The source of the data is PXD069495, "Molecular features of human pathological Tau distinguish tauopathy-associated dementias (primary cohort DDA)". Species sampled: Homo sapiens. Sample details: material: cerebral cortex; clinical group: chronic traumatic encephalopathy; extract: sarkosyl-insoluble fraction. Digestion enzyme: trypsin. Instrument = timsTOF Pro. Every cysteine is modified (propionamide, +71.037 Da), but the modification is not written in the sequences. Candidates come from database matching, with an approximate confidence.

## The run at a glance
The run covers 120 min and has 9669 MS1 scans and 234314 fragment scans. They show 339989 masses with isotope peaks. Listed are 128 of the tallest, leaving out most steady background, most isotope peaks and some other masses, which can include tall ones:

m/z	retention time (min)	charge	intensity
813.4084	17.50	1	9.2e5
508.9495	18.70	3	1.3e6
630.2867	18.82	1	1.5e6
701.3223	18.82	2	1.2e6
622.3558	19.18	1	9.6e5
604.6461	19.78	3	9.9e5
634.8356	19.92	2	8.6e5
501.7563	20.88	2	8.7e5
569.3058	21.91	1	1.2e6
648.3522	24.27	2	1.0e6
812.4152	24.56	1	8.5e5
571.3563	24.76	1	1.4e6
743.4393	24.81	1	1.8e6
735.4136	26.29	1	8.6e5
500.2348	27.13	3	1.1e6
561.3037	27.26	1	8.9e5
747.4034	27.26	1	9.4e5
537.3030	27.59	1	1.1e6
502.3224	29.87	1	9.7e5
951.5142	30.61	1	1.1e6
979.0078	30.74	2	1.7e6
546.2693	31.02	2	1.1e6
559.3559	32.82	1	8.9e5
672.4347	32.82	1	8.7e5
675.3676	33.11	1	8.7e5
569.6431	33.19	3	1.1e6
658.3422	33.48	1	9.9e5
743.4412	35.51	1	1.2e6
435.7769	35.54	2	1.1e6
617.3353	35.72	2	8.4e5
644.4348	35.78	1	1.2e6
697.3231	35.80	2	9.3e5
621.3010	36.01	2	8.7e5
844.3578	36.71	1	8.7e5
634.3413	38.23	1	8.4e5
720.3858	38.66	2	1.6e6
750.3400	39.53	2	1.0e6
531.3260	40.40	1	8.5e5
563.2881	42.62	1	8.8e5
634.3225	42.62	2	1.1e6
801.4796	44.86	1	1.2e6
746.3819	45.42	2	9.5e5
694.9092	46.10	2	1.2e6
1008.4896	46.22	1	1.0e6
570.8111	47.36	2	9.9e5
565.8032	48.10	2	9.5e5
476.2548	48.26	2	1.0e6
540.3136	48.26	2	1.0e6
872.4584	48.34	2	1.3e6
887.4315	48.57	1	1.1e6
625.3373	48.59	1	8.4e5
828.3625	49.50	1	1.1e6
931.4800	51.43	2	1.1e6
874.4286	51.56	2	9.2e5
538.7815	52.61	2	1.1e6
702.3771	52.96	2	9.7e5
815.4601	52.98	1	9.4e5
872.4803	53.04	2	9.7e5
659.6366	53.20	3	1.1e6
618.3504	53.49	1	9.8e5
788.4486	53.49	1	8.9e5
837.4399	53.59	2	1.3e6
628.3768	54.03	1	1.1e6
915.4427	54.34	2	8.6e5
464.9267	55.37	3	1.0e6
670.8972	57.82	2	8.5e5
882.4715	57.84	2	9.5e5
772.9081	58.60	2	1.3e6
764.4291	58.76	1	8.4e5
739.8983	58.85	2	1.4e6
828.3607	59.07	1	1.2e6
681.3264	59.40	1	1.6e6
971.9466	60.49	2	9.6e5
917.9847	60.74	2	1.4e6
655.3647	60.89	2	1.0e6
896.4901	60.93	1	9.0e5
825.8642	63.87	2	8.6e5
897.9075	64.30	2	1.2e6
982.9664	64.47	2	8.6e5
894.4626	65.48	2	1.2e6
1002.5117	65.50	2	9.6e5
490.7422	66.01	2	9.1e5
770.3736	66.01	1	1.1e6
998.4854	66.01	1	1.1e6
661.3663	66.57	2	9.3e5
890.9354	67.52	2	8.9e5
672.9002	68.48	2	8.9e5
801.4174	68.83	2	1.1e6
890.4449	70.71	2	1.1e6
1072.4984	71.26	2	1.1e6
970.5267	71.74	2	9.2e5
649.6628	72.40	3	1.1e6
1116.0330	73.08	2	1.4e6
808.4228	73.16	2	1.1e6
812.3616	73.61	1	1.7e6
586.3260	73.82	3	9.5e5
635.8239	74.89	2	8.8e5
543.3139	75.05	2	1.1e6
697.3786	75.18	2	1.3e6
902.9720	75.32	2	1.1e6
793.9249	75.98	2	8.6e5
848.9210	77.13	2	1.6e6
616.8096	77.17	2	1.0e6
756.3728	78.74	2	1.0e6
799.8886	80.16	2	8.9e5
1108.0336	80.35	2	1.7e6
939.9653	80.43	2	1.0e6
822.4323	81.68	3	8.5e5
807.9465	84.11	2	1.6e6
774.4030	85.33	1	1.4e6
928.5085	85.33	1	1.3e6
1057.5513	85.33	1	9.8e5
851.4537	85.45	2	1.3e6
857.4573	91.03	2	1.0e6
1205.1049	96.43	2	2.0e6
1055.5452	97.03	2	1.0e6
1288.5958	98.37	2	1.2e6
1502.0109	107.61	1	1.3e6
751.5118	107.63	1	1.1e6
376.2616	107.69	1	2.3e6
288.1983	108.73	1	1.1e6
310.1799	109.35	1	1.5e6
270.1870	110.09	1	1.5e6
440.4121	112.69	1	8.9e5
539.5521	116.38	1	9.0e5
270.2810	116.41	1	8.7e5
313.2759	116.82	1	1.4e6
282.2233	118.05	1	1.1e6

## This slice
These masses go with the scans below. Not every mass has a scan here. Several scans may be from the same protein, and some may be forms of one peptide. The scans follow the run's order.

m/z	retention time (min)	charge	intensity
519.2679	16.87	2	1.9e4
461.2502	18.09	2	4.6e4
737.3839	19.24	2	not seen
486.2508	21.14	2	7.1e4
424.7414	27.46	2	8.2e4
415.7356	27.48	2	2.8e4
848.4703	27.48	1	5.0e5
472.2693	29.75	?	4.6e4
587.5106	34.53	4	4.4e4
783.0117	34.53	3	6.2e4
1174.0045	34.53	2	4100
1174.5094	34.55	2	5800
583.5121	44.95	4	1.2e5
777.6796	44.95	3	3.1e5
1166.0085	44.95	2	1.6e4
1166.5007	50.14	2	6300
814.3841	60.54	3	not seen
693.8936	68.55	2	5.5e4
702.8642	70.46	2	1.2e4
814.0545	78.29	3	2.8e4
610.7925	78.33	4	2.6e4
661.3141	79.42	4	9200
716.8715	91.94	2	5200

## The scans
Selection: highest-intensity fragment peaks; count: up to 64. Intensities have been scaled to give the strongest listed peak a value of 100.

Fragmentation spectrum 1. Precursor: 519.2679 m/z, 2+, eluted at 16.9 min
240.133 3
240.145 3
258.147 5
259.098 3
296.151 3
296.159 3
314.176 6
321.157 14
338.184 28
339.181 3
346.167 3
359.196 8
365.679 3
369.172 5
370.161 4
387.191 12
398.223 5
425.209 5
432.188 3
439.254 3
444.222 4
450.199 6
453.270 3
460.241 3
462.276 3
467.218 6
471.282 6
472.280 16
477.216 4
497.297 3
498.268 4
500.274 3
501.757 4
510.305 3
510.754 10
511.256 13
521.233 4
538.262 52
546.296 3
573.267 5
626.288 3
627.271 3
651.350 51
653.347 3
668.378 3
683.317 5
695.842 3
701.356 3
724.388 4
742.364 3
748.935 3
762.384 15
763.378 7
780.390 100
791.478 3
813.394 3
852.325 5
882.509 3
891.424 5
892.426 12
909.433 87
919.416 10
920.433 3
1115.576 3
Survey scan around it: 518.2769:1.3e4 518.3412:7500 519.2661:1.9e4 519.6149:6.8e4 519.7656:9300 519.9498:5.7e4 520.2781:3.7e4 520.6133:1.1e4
Peak annotations: 338.18 [y2 +YR], 467.22 [y3 +E], 538.26 [y4 +A], 651.35 [y5 +I], 780.39 [y6 +E], 909.43 [y7 +E], 258.15 [b2 +KE], 387.19 [b3 +E], 500.27 [b4 +I], 321.16 [y2-NH3], 450.20 [y3-NH3], 521.23 [y4-NH3], 762.38 [y6-H2O], 891.42 [y7-H2O], 240.13 [b2-H2O], 369.17 [b3-H2O], 370.16 [b3-NH3], 683.32 [b6-NH3], 359.20 [a3], 472.28 [a4], 510.75 [precursor-NH3 2+]
Candidates: {"KEEIAEYR": "99%"}
Protein: Neurofilament medium polypeptide (NEFM, P07197)

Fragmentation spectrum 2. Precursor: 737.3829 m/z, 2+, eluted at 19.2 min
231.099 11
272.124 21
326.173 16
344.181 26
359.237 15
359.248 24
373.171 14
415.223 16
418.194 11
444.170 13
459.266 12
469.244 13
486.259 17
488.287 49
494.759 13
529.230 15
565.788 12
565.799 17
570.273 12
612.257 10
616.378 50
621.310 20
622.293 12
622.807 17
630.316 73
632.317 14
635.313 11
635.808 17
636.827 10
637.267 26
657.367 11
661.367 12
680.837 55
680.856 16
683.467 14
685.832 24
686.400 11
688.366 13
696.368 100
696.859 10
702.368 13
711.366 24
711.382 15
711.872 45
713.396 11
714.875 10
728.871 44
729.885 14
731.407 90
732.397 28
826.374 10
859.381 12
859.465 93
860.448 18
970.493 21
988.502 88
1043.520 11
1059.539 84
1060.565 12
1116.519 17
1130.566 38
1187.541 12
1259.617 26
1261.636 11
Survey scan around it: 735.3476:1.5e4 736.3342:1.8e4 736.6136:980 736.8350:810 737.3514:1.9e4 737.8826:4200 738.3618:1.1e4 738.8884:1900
Peak annotations: 359.24 [y3 +AIR], 488.29 [y4 +E], 616.38 [y5 +K], 731.41 [y6 +N[Deamidated]], 859.47 [y7 +Q], 988.50 [y8 +E], 494.76 [y8 2+], 1059.54 [y9 +A], 1130.57 [y10 +A], 565.79 [y10 2+], 1259.62 [y11 +E], 630.32 [y11 2+], 680.84 [y12 2+ +T], 344.18 [b3 +LTE], 415.22 [b4 +A], 486.26 [b5 +A], 713.40 [y6-H2O], 970.49 [y8-H2O], 621.31 [y11-H2O 2+], 326.17 [b3-H2O], 728.87 [precursor-NH3 2+], 231.10 [internal TE], 272.12 [internal EAA], 373.17 [internal N[Deamidated]KE], 444.17 [internal AEQN[Deamidated]]
Candidates: {"LTEAAEQN[Deamidated]KEAIR": "99%"}
Protein: Neurofilament medium polypeptide (NEFM, P07197)

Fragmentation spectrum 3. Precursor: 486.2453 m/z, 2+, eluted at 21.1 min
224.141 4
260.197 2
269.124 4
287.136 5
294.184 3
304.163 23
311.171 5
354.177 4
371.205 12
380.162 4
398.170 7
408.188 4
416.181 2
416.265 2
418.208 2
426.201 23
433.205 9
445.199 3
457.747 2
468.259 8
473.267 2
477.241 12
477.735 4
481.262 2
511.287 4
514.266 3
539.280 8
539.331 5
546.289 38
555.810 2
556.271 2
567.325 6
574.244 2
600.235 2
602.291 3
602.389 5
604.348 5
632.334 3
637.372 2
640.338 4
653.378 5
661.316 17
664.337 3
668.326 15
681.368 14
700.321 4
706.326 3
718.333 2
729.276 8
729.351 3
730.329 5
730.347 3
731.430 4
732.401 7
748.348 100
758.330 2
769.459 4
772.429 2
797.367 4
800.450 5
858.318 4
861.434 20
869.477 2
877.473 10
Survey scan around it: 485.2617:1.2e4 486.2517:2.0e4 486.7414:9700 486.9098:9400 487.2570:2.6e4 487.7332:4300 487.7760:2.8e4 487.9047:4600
Peak annotations: -
Candidates: no confident match

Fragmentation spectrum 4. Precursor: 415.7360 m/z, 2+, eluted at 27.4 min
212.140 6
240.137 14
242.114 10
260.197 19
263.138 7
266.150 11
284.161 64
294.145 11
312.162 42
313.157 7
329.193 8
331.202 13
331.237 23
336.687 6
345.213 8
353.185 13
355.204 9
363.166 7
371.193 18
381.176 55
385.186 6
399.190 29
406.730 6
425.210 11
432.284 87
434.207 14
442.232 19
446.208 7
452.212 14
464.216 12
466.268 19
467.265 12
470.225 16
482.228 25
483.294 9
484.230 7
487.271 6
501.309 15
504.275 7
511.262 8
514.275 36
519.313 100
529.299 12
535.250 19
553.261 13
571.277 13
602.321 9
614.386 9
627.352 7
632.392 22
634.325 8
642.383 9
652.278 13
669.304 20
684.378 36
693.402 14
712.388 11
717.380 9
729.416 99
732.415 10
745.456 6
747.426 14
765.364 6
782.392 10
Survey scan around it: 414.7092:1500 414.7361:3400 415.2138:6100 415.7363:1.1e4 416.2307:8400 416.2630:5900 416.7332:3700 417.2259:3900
Peak annotations: 260.20 [y2 +LK], 331.24 [y3 +A], 432.28 [y4 +T], 519.31 [y5 +S], 632.39 [y6 +I], 729.42 [y7 +D[Dehydrated]], 399.19 [b4], 571.28 [b6 +TA], 501.31 [y5-H2O], 614.39 [y6-H2O], 712.39 [y7-NH3], 294.15 [b3-H2O], 381.18 [b4-H2O], 482.23 [b5-H2O], 553.26 [b6-H2O], 284.16 [a3], 371.19 [a4], 406.73 [precursor-H2O 2+]
Candidates: {"TD[Dehydrated]ISTALK": "45%", "T[Dehydrated]DISTALK": "40%"}
The peaks do not settle the modification site.
Protein: Neurofilament medium polypeptide (NEFM, P07197)

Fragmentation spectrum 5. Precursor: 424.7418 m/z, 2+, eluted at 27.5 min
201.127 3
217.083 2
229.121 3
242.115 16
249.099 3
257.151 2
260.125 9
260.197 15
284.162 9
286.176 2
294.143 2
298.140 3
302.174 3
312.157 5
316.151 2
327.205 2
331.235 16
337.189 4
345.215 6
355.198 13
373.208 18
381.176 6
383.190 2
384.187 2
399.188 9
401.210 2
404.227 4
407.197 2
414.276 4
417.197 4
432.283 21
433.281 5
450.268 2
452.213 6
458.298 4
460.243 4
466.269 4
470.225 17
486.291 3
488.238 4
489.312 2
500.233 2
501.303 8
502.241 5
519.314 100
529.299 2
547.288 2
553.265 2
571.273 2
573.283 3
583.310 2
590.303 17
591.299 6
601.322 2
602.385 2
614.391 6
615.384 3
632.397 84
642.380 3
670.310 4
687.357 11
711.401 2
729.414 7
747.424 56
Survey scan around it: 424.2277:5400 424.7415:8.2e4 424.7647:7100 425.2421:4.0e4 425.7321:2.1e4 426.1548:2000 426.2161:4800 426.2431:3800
Peak annotations: 260.20 [y2 +LK], 331.24 [y3 +A], 432.28 [y4 +T], 519.31 [y5 +S], 632.40 [y6 +I], 747.42 [y7 +D], 217.08 [b2 +TD], 417.20 [b4 +IS], 414.28 [y4-H2O], 501.30 [y5-H2O], 614.39 [y6-H2O], 729.41 [y7-H2O], 312.16 [b3-H2O], 399.19 [b4-H2O], 500.23 [b5-H2O], 571.27 [b6-H2O], 302.17 [a3], 242.12 [internal STA-H2O], 260.13 [internal STA], 286.18 [internal TAL], 298.14 [internal DIS-H2O], 316.15 [internal DIS], 373.21 [internal ISTA]
Candidates: {"TDISTALK": "99%"}
Protein: Neurofilament medium polypeptide (NEFM, P07197)

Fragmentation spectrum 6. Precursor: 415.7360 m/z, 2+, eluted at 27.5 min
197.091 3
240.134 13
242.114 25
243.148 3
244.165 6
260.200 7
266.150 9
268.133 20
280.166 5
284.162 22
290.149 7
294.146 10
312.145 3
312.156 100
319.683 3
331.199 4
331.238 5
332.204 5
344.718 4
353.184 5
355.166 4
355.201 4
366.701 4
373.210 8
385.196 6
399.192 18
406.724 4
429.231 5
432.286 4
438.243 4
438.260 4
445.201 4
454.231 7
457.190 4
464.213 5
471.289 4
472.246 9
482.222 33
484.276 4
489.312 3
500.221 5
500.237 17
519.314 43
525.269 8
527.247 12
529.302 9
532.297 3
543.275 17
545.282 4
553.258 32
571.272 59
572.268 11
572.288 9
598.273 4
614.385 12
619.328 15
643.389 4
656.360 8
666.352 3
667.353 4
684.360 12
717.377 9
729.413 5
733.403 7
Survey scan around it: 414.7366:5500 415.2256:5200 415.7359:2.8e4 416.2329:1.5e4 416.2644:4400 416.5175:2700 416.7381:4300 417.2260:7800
Compared with scan 5, the neutral mass is about 18.01 Da lighter. Shared peaks include that scan's y2, y3, y4 and y5. Shifted by that mass: that scan's b4 to 399.19, y7 to 729.41.
Peak annotations: 260.20 [y2 +LK], 331.24 [y3 +A], 432.29 [y4 +T], 519.31 [y5 +S], 729.41 [y7 +D[Dehydrated]I], 312.16 [b3 +TD[Dehydrated]I], 399.19 [b4 +S], 500.24 [b5 +T], 571.27 [b6 +A], 684.36 [b7 +L], 614.39 [y6-H2O], 294.15 [b3-H2O], 482.22 [b5-H2O], 553.26 [b6-H2O], 666.35 [b7-H2O], 284.16 [a3], 472.25 [a5], 656.36 [a7], 406.72 [precursor-H2O 2+], 373.21 [internal ISTA]
Candidates: {"TD[Dehydrated]ISTALK": "55%", "T[Dehydrated]DISTALK": "25%"}
The peaks do not settle the modification site.
Protein: Neurofilament medium polypeptide (NEFM, P07197), if the peptide is right

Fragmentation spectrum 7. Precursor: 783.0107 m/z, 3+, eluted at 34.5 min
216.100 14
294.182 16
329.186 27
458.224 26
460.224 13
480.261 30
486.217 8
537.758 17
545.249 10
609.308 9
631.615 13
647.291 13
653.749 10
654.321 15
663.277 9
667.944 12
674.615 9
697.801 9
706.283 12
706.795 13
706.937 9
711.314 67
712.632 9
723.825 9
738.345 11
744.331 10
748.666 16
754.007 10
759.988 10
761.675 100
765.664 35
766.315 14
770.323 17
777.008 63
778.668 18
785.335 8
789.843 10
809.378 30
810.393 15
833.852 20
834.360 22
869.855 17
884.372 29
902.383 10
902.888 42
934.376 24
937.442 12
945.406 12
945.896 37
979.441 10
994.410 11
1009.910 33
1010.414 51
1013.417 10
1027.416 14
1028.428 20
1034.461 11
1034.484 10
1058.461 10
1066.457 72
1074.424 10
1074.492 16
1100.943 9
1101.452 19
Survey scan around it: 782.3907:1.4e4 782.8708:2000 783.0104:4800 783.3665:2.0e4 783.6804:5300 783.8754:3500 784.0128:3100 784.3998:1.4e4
Peak annotations: 294.18 [y2 +FK], 480.26 [y3 +W], 609.31 [y4 +E], 738.35 [y5 +E], 809.38 [y6 +A], 937.44 [y7 +Q], 1074.49 [y8 +H], 537.76 [y8 2+], 789.84 [y12 2+], 945.41 [y15 2+ +SHS], 1009.91 [y16 2+ +E], 1066.46 [y17 2+ +L], 216.10 [b2 +SQ], 329.19 [b3 +L], 458.22 [b4 +E], 545.25 [b5 +S], 884.37 [b8 +HSD], 869.86 [b15 2+], 934.38 [b16 2+ +E], 1027.42 [b17 2+ +W], 1100.94 [b18 2+ +F], 460.22 [y7-H2O 2+], 1034.46 [y17-CH4SO 2+], 994.41 [b9-H2O], 761.68 [precursor-CH4SO 3+], 777.01 [precursor-H2O 3+], 1010.41 [y16 2+ isotope], 1101.45 [b18 2+ isotope]
Candidates: {"SQLESHSDQNM[Oxidation]HQAEEWFK": "99%"}
Protein: Neurofilament medium polypeptide (NEFM, P07197)

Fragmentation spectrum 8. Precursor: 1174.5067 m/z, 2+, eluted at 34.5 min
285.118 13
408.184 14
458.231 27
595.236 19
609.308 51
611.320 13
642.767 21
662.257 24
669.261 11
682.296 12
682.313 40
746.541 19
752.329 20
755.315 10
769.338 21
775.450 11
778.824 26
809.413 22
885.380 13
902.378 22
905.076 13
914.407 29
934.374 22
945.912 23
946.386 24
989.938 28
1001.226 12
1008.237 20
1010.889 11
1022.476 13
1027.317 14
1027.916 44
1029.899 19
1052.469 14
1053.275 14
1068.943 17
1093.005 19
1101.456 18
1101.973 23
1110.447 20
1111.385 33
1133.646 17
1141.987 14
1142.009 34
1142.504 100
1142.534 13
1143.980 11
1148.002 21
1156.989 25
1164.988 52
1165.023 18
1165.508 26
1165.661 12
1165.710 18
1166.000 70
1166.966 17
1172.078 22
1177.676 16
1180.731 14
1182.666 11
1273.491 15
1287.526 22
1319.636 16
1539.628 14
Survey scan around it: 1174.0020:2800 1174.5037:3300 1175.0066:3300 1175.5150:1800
Peak annotations: 609.31 [y4], 902.38 [y14 2+], 945.91 [y15 2+ +S], 458.23 [b4], 682.31 [b6 +SH], 769.34 [b7 +S], 1539.63 [b13], 1027.92 [b17 2+], 1101.46 [b18 2+ +F], 752.33 [b7-NH3], 1110.45 [b10-NH3], 1142.50 [precursor-CH4SO 2+], 1165.51 [precursor-H2O 2+], 1166.00 [precursor-NH3 2+]
Candidates: {"SQLESHSDQN[Deamidated]M[Oxidation]HQAEEWFK": "45%", "SQLESHSDQNM[Oxidation]HQ[Deamidated]AEEWFK": "20%", "SQLESHSDQ[Deamidated]NM[Oxidation]HQAEEWFK": "20%"}
The peaks do not settle the modification site.
Protein: Neurofilament medium polypeptide (NEFM, P07197)

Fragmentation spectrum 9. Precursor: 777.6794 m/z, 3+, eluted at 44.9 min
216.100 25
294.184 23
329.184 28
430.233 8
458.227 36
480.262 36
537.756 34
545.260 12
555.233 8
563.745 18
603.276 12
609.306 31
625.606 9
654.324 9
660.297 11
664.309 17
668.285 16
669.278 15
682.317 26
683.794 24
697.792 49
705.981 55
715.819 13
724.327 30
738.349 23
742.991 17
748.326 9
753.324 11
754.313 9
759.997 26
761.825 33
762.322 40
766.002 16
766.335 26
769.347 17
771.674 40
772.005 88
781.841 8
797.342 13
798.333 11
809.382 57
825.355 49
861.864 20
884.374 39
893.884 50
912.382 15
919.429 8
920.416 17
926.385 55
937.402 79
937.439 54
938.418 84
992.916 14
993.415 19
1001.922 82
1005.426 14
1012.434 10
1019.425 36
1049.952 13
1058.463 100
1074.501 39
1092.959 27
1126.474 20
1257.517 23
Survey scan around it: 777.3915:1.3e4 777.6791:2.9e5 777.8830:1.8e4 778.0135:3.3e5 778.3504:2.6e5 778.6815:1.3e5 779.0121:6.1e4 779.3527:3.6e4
Against scan 7, this peptide measures about 15.99 Da lighter. Shared peaks include that scan's y2, y3, y4, y5, y6, y7, y8 and y8 2+. Moved by the same mass, divided by the ion's charge: that scan's b15 2+ to 861.86, b16 2+ to 926.39, b17 2+ to 1019.43, b18 2+ to 1092.96, y12 2+ to 781.84.
Peak annotations: 294.18 [y2 +FK], 480.26 [y3 +W], 609.31 [y4 +E], 738.35 [y5 +E], 809.38 [y6 +A], 937.44 [y7 +Q], 1074.50 [y8 +H], 537.76 [y8 2+], 603.28 [y9 2+ +M], 660.30 [y10 2+ +N], 724.33 [y11 2+ +Q], 781.84 [y12 2+ +D], 825.36 [y13 2+ +S], 893.88 [y14 2+ +H], 937.40 [y15 2+ +S], 1001.92 [y16 2+ +E], 668.29 [y16 3+], 1058.46 [y17 2+ +L], 705.98 [y17 3+], 216.10 [b2 +SQ], 329.18 [b3 +L], 458.23 [b4 +E], 545.26 [b5 +S], 682.32 [b6 +H], 769.35 [b7 +S], 884.37 [b8 +D], 1012.43 [b9 +Q], 1126.47 [b10 +N], 563.75 [b10 2+], 1257.52 [b11 +M], 697.79 [b12 2+ +H], 761.83 [b13 2+ +Q], 797.34 [b14 2+ +A], 861.86 [b15 2+ +E], 926.39 [b16 2+ +E], 1019.43 [b17 2+ +W], 1092.96 [b18 2+ +F], 919.43 [y7-H2O], 920.42 [y7-NH3], 715.82 [y11-NH3 2+], 992.92 [y16-H2O 2+], 993.42 [y16-NH3 2+], 1049.95 [y17-NH3 2+], 664.31 [b6-H2O], 555.23 [b10-NH3 2+], 430.23 [a4], 654.32 [a6], 771.67 [precursor-H2O 3+], 772.01 [precursor-NH3 3+], 762.32 [b13 2+ isotope]
Candidates: {"SQLESHSDQNMHQAEEWFK": "99%"}
Protein: Neurofilament medium polypeptide (NEFM, P07197)

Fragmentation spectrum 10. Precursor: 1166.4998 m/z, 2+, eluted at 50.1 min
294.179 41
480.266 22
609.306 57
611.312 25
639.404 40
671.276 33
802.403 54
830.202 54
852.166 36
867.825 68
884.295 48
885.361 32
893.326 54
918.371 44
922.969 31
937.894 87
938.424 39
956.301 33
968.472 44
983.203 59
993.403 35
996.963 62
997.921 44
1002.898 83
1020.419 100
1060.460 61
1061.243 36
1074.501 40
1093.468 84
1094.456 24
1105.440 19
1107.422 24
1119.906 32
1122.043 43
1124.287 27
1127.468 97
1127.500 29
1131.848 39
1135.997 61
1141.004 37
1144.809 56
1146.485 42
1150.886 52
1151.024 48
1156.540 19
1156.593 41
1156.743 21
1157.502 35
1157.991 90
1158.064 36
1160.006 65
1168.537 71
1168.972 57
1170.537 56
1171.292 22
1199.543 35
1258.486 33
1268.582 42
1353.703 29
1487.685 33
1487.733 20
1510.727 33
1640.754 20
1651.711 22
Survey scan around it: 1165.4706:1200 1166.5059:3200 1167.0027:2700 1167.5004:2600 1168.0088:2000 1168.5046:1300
Peak annotations: 294.18 [y2 +FK], 480.27 [y3 +W], 609.31 [y4 +E], 1074.50 [y8], 885.36 [b8], 1127.47 [b10 +QN], 1258.49 [b11 +M], 1093.47 [b18 2+], 993.40 [y16-NH3 2+], 918.37 [b16-NH3 2+], 1157.50 [precursor-H2O 2+], 1157.99 [precursor-NH3 2+]
Candidates: {"SQ[Deamidated]LESHSDQNMHQAEEWFK": "30%", "SQLESHSDQN[Deamidated]MHQAEEWFK": "15%"}
The peaks do not settle the modification site.
Protein: Neurofilament medium polypeptide (NEFM, P07197), if the peptide is right

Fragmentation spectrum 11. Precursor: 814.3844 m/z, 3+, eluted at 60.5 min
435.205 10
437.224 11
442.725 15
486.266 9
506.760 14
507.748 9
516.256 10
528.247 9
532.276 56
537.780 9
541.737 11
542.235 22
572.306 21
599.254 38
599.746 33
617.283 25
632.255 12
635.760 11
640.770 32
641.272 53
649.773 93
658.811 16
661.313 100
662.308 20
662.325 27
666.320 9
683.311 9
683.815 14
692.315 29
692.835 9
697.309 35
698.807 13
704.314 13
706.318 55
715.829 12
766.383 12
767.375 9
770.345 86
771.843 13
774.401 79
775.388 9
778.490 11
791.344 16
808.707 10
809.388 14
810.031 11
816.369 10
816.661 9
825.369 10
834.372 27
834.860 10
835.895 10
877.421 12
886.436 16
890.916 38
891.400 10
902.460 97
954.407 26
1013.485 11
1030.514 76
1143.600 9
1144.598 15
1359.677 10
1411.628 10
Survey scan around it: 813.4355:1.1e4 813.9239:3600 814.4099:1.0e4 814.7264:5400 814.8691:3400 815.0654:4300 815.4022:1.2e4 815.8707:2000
Peak annotations: 532.28 [y4], 661.31 [y5 +E], 774.40 [y6 +L], 902.46 [y7 +Q], 1030.51 [y8 +Q], 1143.60 [y9 +I], 572.31 [y9 2+], 1359.68 [y11 +DT], 617.28 [b5], 704.31 [b6 +S], 791.34 [b7 +S], 954.41 [b8 +Y], 541.74 [b9 2+ +Q], 599.25 [b10 2+ +D], 649.77 [b11 2+ +T], 1411.63 [b12 +I], 706.32 [b12 2+], 770.35 [b13 2+ +Q], 834.37 [b14 2+ +Q], 890.92 [b15 2+ +L], 442.73 [y7-H2O 2+], 1013.49 [y8-NH3], 506.76 [y8-H2O 2+], 640.77 [b11-H2O 2+], 697.31 [b12-H2O 2+], 825.37 [b14-H2O 2+], 808.71 [precursor-NH3 3+]
Candidates: {"HNHDLSSYQDTIQQLEN[Deamidated]ELR": "90%"}
Protein: Neurofilament medium polypeptide (NEFM, P07197)

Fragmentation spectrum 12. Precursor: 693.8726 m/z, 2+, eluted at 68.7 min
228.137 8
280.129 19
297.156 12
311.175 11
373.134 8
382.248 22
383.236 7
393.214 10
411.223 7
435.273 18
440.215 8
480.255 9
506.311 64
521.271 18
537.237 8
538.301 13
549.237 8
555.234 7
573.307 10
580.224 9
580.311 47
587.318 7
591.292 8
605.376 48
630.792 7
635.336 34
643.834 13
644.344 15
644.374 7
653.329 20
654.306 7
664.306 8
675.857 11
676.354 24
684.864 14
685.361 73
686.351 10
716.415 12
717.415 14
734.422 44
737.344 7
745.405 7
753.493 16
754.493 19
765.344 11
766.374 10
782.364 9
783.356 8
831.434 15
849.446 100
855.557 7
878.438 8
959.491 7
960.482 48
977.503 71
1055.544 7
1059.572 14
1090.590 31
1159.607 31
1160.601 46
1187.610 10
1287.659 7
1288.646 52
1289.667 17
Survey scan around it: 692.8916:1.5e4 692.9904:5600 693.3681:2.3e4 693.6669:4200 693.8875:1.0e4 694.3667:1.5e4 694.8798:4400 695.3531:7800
Peak annotations: 435.27 [y3 +FLR], 506.31 [y4 +A], 605.38 [y5 +V], 734.42 [y6 +E], 849.45 [y7 +D], 977.50 [y8 +Q], 1090.59 [y9 +L], 1159.61 [y10 +S[Dehydrated]], 580.31 [y10 2+], 1287.66 [y11 +Q], 644.34 [y11 2+], 228.14 [b2 +VQ], 297.16 [b3 +S[Dehydrated]], 538.30 [b5 +LQ], 653.33 [b6 +D], 782.36 [b7 +E], 716.42 [y6-H2O], 831.43 [y7-H2O], 959.49 [y8-H2O], 960.48 [y8-NH3], 480.26 [y8-H2O 2+], 635.34 [y11-H2O 2+], 280.13 [b3-NH3], 393.21 [b4-NH3], 521.27 [b5-NH3], 765.34 [b7-NH3], 684.86 [precursor-H2O 2+], 685.36 [precursor-NH3 2+], 311.18 [internal QS[Dehydrated]L], 373.13 [internal QDE]
Candidates: {"VQS[Dehydrated]LQDEVAFLR": "90%"}
Protein: Neurofilament medium polypeptide (NEFM, P07197)

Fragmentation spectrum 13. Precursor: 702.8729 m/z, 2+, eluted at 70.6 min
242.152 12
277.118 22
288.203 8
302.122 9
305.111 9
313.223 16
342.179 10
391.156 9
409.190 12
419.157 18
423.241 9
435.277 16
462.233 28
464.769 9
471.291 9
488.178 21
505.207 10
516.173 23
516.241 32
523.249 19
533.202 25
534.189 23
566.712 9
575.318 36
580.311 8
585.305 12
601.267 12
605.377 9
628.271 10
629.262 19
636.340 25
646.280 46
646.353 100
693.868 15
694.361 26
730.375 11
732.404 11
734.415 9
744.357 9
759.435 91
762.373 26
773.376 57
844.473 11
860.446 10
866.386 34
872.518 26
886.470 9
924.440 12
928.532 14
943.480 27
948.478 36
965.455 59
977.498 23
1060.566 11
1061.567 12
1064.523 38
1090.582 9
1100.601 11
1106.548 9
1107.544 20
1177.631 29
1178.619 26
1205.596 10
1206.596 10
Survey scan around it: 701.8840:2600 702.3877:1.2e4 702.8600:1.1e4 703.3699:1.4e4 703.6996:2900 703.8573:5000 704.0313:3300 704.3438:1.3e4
Against scan 12, this peptide measures about 18.00 Da heavier. The peaks in common include that scan's y3, y5, y6, y8 and y9. Shifted by that mass: scan 12's y10 to 1177.63.
Peak annotations: 288.20 [y2 +LR], 435.28 [y3 +F], 605.38 [y5 +VA], 734.42 [y6 +E], 977.50 [y8 +QD], 1090.58 [y9 +L], 1177.63 [y10 +S], 580.31 [y10-H2O 2+], 693.87 [precursor-H2O 2+], 694.36 [precursor-NH3 2+]
Candidates: {"VQSLQDEVAFLR": "90%"}
Protein: Neurofilament medium polypeptide (NEFM, P07197)

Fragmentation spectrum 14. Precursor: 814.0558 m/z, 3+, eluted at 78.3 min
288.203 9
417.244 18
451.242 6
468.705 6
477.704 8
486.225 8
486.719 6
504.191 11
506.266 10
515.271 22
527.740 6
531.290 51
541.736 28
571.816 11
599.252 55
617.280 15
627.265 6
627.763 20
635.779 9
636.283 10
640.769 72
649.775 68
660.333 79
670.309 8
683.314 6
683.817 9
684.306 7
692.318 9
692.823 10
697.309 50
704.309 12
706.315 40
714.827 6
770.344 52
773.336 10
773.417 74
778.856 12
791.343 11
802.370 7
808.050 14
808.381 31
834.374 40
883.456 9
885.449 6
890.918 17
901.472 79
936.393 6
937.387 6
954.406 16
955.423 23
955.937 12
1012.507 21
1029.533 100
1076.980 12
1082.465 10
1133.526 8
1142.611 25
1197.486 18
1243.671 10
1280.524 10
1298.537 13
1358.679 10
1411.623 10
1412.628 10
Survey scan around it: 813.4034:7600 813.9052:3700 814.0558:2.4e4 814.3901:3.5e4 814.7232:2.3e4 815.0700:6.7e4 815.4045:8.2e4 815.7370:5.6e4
Against scan 11, this peptide measures about 0.99 Da lighter. The peaks in common include scan 11's b9 2+, b10 2+, b11 2+, b12, b12 2+, b13 2+, b14 2+ and b15 2+. Moved by the same mass: scan 11's y4 to 531.29, y5 to 660.33, y6 to 773.42, y7 to 901.47, y8 to 1029.53.
Peak annotations: 288.20 [y2 +LR], 417.24 [y3 +E], 531.29 [y4 +N], 660.33 [y5 +E], 773.42 [y6 +L], 901.47 [y7 +Q], 451.24 [y7 2+], 1029.53 [y8 +Q], 515.27 [y8 2+], 1142.61 [y9 +I], 571.82 [y9 2+], 1243.67 [y10 +T], 1358.68 [y11 +D], 504.19 [b4], 617.28 [b5 +L], 704.31 [b6 +S], 791.34 [b7 +S], 954.41 [b8 +Y], 477.70 [b8 2+], 1082.47 [b9 +Q], 541.74 [b9 2+], 1197.49 [b10 +D], 599.25 [b10 2+], 1298.54 [b11 +T], 649.78 [b11 2+], 1411.62 [b12 +I], 706.32 [b12 2+], 770.34 [b13 2+ +Q], 834.37 [b14 2+ +Q], 890.92 [b15 2+ +L], 955.42 [b16 2+ +E], 1076.98 [b18 2+ +NE], 1133.53 [b19 2+ +L], 883.46 [y7-H2O], 1012.51 [y8-NH3], 506.27 [y8-H2O 2+], 773.34 [b7-H2O], 936.39 [b8-H2O], 937.39 [b8-NH3], 468.71 [b8-H2O 2+], 1280.52 [b11-H2O], 640.77 [b11-H2O 2+], 697.31 [b12-H2O 2+], 808.05 [precursor-H2O 3+], 808.38 [precursor-NH3 3+], 1412.63 [b12 isotope]
Candidates: {"HNHDLSSYQDTIQQLENELR": "99%"}
Protein: Neurofilament medium polypeptide (NEFM, P07197)

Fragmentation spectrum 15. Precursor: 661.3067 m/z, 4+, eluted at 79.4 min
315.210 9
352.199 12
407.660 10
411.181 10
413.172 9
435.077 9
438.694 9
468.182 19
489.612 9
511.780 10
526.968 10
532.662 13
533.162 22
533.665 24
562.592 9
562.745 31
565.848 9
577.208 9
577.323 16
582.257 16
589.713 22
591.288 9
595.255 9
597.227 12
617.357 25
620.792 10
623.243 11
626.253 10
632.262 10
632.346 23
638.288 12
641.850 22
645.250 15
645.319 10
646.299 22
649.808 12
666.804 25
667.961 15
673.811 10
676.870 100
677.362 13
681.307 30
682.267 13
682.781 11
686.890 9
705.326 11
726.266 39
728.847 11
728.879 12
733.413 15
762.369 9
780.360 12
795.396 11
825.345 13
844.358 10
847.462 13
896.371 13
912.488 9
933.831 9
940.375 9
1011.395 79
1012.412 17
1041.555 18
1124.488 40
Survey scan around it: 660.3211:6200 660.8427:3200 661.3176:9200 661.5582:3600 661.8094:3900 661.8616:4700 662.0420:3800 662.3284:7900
Peak annotations: 617.36 [y5], 912.49 [y8 +ASH], 577.32 [y10 2+ +IQ], 676.87 [y12 2+ +AQ], 733.41 [y13 2+ +L], 526.97 [y14 3+ +L], 468.18 [b4], 597.23 [b5 +E], 726.27 [b6 +E], 825.35 [b7 +V], 413.17 [b7 2+], 896.37 [b8 +A], 532.66 [b9 2+ +D[Cation:Fe]], 780.36 [b21 3+], 511.78 [y9-H2O 2+], 632.35 [y11-H2O 2+], 352.20 [internal HIT]
Candidates: {"SNHEEEVADLLAQIQASHITVER, carrying an iron(III) ion in place of three protons (+52.911 Da) at an undetermined site": "90%"}
Protein: Neurofilament medium polypeptide (NEFM, P07197)

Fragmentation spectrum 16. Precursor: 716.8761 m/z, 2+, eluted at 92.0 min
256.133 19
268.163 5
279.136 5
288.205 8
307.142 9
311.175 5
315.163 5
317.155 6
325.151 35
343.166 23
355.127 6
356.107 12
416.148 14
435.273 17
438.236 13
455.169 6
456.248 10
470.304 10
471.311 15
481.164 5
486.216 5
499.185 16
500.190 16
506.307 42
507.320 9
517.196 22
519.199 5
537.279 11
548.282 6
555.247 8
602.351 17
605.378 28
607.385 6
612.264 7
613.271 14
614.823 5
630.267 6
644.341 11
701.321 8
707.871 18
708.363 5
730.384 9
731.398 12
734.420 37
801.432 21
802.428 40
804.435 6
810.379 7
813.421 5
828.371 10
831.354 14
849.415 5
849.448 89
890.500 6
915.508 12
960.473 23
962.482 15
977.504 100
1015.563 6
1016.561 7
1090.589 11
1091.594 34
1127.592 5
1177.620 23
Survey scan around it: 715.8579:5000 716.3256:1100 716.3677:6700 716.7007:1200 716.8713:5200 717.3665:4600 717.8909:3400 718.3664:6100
Relative to scan 13, the neutral mass is about 28.01 Da heavier. Recurring here: scan 13's y2, y3, y5, y6, y8, y9 and y10.
Peak annotations: 288.21 [y2 +LR], 435.27 [y3 +F], 506.31 [y4 +A], 605.38 [y5 +V], 734.42 [y6 +E], 849.45 [y7 +D], 977.50 [y8 +Q], 1090.59 [y9 +L], 1177.62 [y10 +S], 256.13 [b2 +[Formyl]-VQ], 343.17 [b3 +S], 456.25 [b4 +L], 828.37 [b7 +QDE], 960.47 [y8-NH3], 537.28 [y9-NH3 2+], 644.34 [y11-H2O 2+], 325.15 [b3-H2O], 438.24 [b4-H2O], 315.16 [a3], 707.87 [precursor-H2O 2+], 708.36 [precursor-NH3 2+]
Candidates: {"[Formyl]-VQSLQDEVAFLR": "90%"}
Protein: Neurofilament medium polypeptide (NEFM, P07197)

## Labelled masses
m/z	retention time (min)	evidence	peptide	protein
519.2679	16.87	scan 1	KEEIAEYR	NEFM
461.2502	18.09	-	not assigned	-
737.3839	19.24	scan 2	LTEAAEQN[Deamidated]KEAIR	NEFM
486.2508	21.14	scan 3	not assigned	-
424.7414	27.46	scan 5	TDISTALK	NEFM
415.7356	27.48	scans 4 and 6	TD[Dehydrated]ISTALK (uncertain)	NEFM, if the peptide is right
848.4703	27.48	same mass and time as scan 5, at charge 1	TDISTALK	NEFM
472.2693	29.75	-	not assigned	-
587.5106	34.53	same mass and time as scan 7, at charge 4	SQLESHSDQNM[Oxidation]HQAEEWFK	NEFM
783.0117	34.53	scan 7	SQLESHSDQNM[Oxidation]HQAEEWFK	NEFM
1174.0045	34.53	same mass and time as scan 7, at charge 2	SQLESHSDQNM[Oxidation]HQAEEWFK	NEFM
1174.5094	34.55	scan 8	SQLESHSDQN[Deamidated]M[Oxidation]HQAEEWFK (site uncertain)	NEFM
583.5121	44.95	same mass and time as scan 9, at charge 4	SQLESHSDQNMHQAEEWFK	NEFM
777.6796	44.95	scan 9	SQLESHSDQNMHQAEEWFK	NEFM
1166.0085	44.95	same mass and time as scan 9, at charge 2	SQLESHSDQNMHQAEEWFK	NEFM
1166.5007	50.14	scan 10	SQ[Deamidated]LESHSDQNMHQAEEWFK (only a guess)	NEFM, if the peptide is right
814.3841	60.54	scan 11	HNHDLSSYQDTIQQLEN[Deamidated]ELR	NEFM
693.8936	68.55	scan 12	VQS[Dehydrated]LQDEVAFLR	NEFM
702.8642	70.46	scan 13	VQSLQDEVAFLR	NEFM
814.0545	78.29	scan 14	HNHDLSSYQDTIQQLENELR	NEFM
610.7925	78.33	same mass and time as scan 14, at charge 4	HNHDLSSYQDTIQQLENELR	NEFM
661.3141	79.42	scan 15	SNHEEEVADLLAQIQASHITVER and an iron(III) ion in place of three protons (+52.911 Da), position not fixed by the fragments	NEFM
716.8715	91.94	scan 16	[Formyl]-VQSLQDEVAFLR	NEFM

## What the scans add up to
- Scans 1, 2, 4, 5, 7, 8, 9, 11, 12, 13, 14, 15 and 16: 7 peptides of Neurofilament medium polypeptide (NEFM, P07197). These scans cover residues 224-258, 264-271, 275-293, 299-311, 314-321 and 352-371 of its 916 residues. Scans 6 and 10 may belong here too.